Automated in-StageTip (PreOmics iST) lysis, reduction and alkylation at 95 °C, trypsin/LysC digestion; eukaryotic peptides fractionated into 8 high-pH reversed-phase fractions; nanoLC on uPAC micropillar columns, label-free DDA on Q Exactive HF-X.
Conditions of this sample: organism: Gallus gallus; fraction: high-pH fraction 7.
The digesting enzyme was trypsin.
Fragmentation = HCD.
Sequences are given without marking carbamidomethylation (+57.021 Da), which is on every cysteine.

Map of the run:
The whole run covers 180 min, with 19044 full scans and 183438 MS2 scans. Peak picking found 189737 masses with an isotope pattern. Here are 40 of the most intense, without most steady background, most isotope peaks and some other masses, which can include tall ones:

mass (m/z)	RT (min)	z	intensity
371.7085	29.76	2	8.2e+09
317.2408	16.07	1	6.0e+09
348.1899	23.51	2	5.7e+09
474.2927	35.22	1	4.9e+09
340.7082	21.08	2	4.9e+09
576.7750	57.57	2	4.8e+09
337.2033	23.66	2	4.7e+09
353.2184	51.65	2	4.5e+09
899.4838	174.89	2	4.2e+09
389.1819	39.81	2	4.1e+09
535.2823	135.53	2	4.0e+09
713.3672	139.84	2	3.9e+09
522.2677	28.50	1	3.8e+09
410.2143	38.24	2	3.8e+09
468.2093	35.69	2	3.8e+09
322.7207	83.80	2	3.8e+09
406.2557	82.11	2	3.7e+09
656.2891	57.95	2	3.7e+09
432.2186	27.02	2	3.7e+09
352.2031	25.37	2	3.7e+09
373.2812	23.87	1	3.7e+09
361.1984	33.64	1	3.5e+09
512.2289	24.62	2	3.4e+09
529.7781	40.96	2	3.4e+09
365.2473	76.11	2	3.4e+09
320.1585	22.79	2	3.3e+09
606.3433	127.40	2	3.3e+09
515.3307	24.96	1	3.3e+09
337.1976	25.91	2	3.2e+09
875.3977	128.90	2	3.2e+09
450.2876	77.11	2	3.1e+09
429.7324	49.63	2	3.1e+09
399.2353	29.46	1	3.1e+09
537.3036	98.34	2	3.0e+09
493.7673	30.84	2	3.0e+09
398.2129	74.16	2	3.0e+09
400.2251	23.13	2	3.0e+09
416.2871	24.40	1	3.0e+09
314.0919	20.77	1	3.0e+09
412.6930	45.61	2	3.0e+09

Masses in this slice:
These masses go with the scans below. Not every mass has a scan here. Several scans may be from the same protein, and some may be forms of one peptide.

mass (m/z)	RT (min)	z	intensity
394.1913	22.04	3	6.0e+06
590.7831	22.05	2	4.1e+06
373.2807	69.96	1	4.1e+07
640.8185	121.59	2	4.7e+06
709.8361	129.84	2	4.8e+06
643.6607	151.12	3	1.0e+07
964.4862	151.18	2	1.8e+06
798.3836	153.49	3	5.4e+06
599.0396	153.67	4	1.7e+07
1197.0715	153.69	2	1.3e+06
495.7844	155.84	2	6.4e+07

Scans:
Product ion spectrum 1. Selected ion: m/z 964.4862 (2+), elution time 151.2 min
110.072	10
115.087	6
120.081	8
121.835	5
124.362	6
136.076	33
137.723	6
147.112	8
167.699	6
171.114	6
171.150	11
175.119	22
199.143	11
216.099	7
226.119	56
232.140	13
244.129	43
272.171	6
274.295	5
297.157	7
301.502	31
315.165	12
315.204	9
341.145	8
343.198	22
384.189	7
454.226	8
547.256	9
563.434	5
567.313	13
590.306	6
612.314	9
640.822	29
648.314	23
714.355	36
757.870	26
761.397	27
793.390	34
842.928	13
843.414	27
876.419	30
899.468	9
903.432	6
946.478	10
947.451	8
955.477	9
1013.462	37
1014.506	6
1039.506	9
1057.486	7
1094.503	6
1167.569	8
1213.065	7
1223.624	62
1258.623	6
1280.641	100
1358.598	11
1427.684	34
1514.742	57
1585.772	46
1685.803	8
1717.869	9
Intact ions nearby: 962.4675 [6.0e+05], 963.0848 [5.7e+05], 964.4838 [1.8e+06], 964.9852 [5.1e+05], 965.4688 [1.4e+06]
Best hit: GSVVASFGPIHDITWEGR [99%]
From: DNA polymerase alpha subunit B (POLA2, A0A8V0XAW7)
Interpreted peaks:
175.119 → y1
232.140 → y2
547.256 → y4
648.314 → y5
761.397 → y6
876.419 → y7
1013.462 → y8
1223.624 → y10
612.314 → y10^2
640.822 → y11^2
1427.684 → y12
714.355 → y12^2
1514.742 → y13
757.870 → y13^2
1585.772 → y14
793.390 → y14^2
842.928 → y15^2
244.129 → b3
343.198 → b4
1167.569 → b12
1280.641 → b13
226.119 → b3-H2O
315.204 → a4
955.477 → precursor-H2O^2
171.114 → int VA
171.150 → int VV-CO
199.143 → int VV
110.072 → immonium H
120.081 → immonium F

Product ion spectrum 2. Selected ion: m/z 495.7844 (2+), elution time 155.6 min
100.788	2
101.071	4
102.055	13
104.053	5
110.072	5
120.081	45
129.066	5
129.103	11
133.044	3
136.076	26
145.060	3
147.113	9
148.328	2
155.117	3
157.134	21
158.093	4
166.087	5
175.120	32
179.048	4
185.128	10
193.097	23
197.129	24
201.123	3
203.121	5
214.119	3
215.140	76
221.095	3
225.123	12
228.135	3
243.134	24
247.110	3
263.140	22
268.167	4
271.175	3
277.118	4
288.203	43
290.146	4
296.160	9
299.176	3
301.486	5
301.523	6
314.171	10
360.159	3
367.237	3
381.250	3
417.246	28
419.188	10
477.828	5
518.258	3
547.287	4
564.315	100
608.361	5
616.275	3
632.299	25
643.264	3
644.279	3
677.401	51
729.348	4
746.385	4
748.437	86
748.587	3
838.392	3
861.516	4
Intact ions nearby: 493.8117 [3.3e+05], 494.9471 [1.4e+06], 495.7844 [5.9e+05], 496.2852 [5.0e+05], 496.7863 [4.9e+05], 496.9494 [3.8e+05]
Best hit: ELALFELR [99%]
From: DNA polymerase alpha subunit B (POLA2, A0A8V0XAW7)
Interpreted peaks:
175.120 → y1
288.203 → y2
417.246 → y3
564.315 → y4
677.401 → y5
748.437 → y6
861.516 → y7
243.134 → b2
314.171 → b3
158.093 → y1-NH3
271.175 → y2-NH3
547.287 → y4-NH3
225.123 → b2-H2O
296.160 → b3-H2O
102.055 → a1
215.140 → a2
157.134 → int LA-CO
185.128 → int LA
277.118 → int FE
120.081 → immonium F

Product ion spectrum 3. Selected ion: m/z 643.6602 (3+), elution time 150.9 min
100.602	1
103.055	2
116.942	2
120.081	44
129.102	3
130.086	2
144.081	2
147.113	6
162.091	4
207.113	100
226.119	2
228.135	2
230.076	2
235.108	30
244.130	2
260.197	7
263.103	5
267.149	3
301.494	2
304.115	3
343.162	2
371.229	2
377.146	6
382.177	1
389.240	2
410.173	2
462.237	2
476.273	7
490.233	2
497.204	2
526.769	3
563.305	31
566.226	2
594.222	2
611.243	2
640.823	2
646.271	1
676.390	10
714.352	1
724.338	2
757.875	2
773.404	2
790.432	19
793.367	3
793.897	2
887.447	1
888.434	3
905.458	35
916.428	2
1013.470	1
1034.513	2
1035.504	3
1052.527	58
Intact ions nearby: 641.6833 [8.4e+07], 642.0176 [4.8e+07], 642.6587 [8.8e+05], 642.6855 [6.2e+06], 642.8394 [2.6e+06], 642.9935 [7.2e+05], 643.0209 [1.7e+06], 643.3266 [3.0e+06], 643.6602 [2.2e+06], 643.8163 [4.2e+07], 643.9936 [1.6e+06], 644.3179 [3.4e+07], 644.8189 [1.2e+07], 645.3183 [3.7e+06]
Best hit: GSVVASFGPIHDITWEGR as its M+1 isotope [60%] or LNDALDRLEELCPELK as its M+1 isotope [15%] or another sequence or form [25%]
From: DNA polymerase alpha subunit B (POLA2, A0A8V0XAW7), if the peptide is right
Interpreted peaks (best match):
1013.470 → y8
714.352 → y12^2
757.875 → y13^2
244.130 → b3
1052.527 → b11
526.769 → b11^2
640.823 → b13^2
226.119 → b3-H2O
1034.513 → b11-H2O
120.081 → immonium F

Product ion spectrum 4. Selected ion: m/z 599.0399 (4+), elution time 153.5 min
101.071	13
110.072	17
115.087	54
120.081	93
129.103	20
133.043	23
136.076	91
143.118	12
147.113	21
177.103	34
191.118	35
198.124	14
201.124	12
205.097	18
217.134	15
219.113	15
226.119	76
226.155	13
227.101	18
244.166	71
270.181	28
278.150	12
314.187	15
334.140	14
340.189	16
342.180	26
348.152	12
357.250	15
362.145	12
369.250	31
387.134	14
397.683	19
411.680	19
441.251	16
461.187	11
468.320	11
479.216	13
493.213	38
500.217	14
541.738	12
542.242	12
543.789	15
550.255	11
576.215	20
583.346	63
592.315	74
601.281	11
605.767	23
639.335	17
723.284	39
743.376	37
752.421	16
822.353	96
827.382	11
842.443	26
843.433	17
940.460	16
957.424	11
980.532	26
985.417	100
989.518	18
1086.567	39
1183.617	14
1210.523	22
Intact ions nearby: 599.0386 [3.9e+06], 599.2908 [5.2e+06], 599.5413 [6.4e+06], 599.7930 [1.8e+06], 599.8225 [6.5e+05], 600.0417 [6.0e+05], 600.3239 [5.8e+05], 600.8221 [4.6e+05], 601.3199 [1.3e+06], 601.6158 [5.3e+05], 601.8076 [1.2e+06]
Best hit: DAHHDFVYPQPPFVCPELPK [99%]
From: DNA polymerase alpha subunit B (POLA2, A0A8V0XAW7)
Interpreted peaks:
147.113 → y1
244.166 → y2
357.250 → y3
583.346 → y5
743.376 → y6
842.443 → y7
989.518 → y8
1086.567 → y9
543.789 → y9^2
1183.617 → y10
592.315 → y10^2
461.187 → b4
576.215 → b5
723.284 → b6
362.145 → b6^2
822.353 → b7
411.680 → b7^2
985.417 → b8
493.213 → b8^2
541.738 → b9^2
1210.523 → b10
605.767 → b10^2
129.103 → y1-H2O
226.155 → y2-H2O
957.424 → a8
198.124 → int PQ-CO
226.119 → int PQ
227.101 → int PE
340.189 → int PEL
342.180 → int PPF
387.134 → int CPE
441.251 → int PPFV
500.217 → int CPEL
601.281 → int PPFVC
101.071 → immonium Q
110.072 → immonium H
120.081 → immonium F
133.043 → immonium C(cam)
136.076 → immonium Y
542.242 → b9^2 isotope

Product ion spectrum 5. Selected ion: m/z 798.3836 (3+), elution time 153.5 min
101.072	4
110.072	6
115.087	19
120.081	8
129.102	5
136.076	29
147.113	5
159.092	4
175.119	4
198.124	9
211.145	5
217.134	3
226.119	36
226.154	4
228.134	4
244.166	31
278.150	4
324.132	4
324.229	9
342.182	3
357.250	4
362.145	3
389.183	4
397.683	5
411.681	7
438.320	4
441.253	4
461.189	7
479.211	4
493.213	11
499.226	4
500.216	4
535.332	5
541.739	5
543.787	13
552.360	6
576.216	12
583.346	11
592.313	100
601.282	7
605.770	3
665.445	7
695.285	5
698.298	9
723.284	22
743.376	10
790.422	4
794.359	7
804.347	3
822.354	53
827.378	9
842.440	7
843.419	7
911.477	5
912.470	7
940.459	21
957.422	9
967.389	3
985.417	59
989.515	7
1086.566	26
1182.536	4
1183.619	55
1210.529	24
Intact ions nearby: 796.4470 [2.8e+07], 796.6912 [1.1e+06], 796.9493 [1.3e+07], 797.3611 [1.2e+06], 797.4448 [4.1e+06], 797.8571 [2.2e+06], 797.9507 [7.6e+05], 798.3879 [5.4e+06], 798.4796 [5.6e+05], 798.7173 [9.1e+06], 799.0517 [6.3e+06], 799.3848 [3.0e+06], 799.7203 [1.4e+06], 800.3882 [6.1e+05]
Same neutral mass as scan 4, in a different charge state and at about the same time. Shared peaks include that scan's y5, y6, y7, y8, y9, y9^2, y10 and y10^2.
Best hit: DAHHDFVYPQPPFVCPELPK [99%]
From: DNA polymerase alpha subunit B (POLA2, A0A8V0XAW7)
Interpreted peaks:
147.113 → y1
244.166 → y2
357.250 → y3
583.346 → y5
743.376 → y6
842.440 → y7
989.515 → y8
1086.566 → y9
543.787 → y9^2
1183.619 → y10
592.313 → y10^2
324.132 → b3
461.189 → b4
576.216 → b5
723.284 → b6
362.145 → b6^2
822.354 → b7
411.681 → b7^2
985.417 → b8
493.213 → b8^2
541.739 → b9^2
1210.529 → b10
605.770 → b10^2
129.102 → y1-H2O
226.154 → y2-H2O
804.347 → b7-H2O
695.285 → a6
794.359 → a7
957.422 → a8
1182.536 → a10
198.124 → int PQ-CO
211.145 → int LP
226.119 → int PQ
342.182 → int PPF
389.183 → int YPQ
441.253 → int PPFV
500.216 → int CPEL
601.282 → int PPFVC
101.072 → immonium Q
110.072 → immonium H
120.081 → immonium F
136.076 → immonium Y

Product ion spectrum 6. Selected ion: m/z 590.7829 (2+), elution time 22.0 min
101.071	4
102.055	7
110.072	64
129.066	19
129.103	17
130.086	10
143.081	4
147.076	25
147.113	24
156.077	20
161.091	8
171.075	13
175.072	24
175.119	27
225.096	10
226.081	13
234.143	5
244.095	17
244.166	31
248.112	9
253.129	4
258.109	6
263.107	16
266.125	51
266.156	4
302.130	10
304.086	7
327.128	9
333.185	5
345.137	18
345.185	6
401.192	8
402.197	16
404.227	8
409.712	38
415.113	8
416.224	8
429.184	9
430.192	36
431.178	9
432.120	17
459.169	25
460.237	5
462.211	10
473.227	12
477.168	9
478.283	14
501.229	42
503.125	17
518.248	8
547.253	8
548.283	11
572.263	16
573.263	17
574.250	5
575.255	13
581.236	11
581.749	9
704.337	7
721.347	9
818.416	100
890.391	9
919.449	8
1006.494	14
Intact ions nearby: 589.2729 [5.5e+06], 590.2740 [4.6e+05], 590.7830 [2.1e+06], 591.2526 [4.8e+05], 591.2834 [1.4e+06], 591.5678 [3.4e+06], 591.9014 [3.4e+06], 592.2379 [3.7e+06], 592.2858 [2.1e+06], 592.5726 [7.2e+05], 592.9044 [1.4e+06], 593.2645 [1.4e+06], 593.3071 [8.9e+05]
Best hit: SSSTPENPHPK [99%]
From: DNA polymerase alpha subunit B (POLA2, A0A8V0XAW7)
Interpreted peaks:
147.113 → y1
244.166 → y2
478.283 → y4
818.416 → y7
409.712 → y7^2
460.237 → y8^2
1006.494 → y9
175.072 → b2
129.103 → y1-H2O
130.086 → y1-NH3
704.337 → y6-NH3
244.095 → b3-H2O
345.137 → b4-H2O
147.076 → a2
575.255 → int PENPH
102.055 → immonium E
110.072 → immonium H

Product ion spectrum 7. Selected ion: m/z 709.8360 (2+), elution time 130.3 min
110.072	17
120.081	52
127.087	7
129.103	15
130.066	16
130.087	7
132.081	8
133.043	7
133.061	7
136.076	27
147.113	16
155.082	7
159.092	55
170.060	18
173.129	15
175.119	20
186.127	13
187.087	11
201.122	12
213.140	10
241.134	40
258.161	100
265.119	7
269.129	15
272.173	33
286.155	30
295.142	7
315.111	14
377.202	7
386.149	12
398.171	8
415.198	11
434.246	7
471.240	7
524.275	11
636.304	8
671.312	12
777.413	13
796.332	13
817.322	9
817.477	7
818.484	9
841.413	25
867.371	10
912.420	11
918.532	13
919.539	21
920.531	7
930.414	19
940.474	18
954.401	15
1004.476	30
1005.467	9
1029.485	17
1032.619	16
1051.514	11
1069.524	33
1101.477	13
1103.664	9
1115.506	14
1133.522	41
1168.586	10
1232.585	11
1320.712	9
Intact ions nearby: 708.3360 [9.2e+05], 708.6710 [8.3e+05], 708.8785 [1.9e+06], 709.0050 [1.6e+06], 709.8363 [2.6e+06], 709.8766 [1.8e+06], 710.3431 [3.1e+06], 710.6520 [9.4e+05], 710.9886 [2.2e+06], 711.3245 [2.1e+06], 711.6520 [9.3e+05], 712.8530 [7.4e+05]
Best hit: WVEYGLM[+15.9949]FTEK [99%]
From: Non-selective voltage-gated ion channel VDAC1 (VDAC1, A0A8V0Z0Y0)
Interpreted peaks:
147.113 → y1
377.202 → y3
524.275 → y4
671.312 → y5
841.413 → y7
1004.476 → y8
1133.522 → y9
1232.585 → y10
286.155 → b2
415.198 → b3
129.103 → y1-H2O
130.087 → y1-NH3
777.413 → y7-CH4SO
940.474 → y8-CH4SO
1069.524 → y9-CH4SO
1115.506 → y9-H2O
1168.586 → y10-CH4SO
258.161 → a2
120.081 → immonium F
136.076 → immonium Y
159.092 → immonium W
Probable second peptide in the scan: FAHVCDSLVFSACSDGMVK [z=3] - y4 434.246, y6 636.304, y7 796.332, y8 867.371, b8 930.414, y9 954.401, b9 1029.485, y10 1101.477

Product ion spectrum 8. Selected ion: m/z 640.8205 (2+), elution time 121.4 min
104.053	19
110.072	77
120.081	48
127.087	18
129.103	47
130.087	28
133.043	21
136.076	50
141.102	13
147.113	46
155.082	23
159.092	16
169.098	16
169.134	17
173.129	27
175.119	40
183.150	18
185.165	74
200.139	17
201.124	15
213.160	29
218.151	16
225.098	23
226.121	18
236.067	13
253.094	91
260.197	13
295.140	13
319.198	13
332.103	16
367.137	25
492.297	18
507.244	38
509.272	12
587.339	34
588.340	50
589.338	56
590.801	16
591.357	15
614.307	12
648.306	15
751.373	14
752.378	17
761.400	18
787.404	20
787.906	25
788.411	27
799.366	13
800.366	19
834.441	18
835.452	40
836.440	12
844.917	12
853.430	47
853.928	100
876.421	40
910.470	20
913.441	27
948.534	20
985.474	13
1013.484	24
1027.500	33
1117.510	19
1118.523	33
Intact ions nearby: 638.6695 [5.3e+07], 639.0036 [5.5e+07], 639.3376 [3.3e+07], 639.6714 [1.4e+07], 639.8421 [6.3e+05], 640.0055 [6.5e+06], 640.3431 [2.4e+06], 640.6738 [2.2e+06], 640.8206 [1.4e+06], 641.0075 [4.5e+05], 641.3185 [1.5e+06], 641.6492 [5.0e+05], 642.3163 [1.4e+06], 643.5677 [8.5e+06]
Relative to scan 1, this peptide measures about 647.33 Da lighter. Recurring here: scan 1's y1, y5, y6, y7 and y8.
Best hit: GPIHDITWEGR [90%]
From: DNA polymerase alpha subunit B (POLA2, A0A8V0XAW7)
Interpreted peaks:
175.119 → y1
648.306 → y5
761.400 → y6
876.421 → y7
1013.484 → y8
507.244 → y8^2
155.082 → b2
127.087 → a2
110.072 → immonium H
159.092 → immonium W

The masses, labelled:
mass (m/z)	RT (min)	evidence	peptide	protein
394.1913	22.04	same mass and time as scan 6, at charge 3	SSSTPENPHPK	POLA2
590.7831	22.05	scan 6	SSSTPENPHPK	POLA2
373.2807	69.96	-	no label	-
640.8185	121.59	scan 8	GPIHDITWEGR	POLA2
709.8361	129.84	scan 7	WVEYGLM[+15.9949]FTEK	VDAC1
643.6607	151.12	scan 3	GSVVASFGPIHDITWEGR as its M+1 isotope (uncertain)	POLA2, if the peptide is right
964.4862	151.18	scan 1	GSVVASFGPIHDITWEGR	POLA2
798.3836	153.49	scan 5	DAHHDFVYPQPPFVCPELPK	POLA2
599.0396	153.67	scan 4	DAHHDFVYPQPPFVCPELPK	POLA2
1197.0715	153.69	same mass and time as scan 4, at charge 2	DAHHDFVYPQPPFVCPELPK	POLA2
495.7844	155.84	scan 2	ELALFELR	POLA2

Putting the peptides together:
- Scans 1, 2, 4, 5, 6 and 8: 5 peptides of DNA polymerase alpha subunit B (POLA2, A0A8V0XAW7). These scans cover residues 23-30, 135-145, 179-196 and 442-461 of its 610 residues. Scan 3 may belong here too.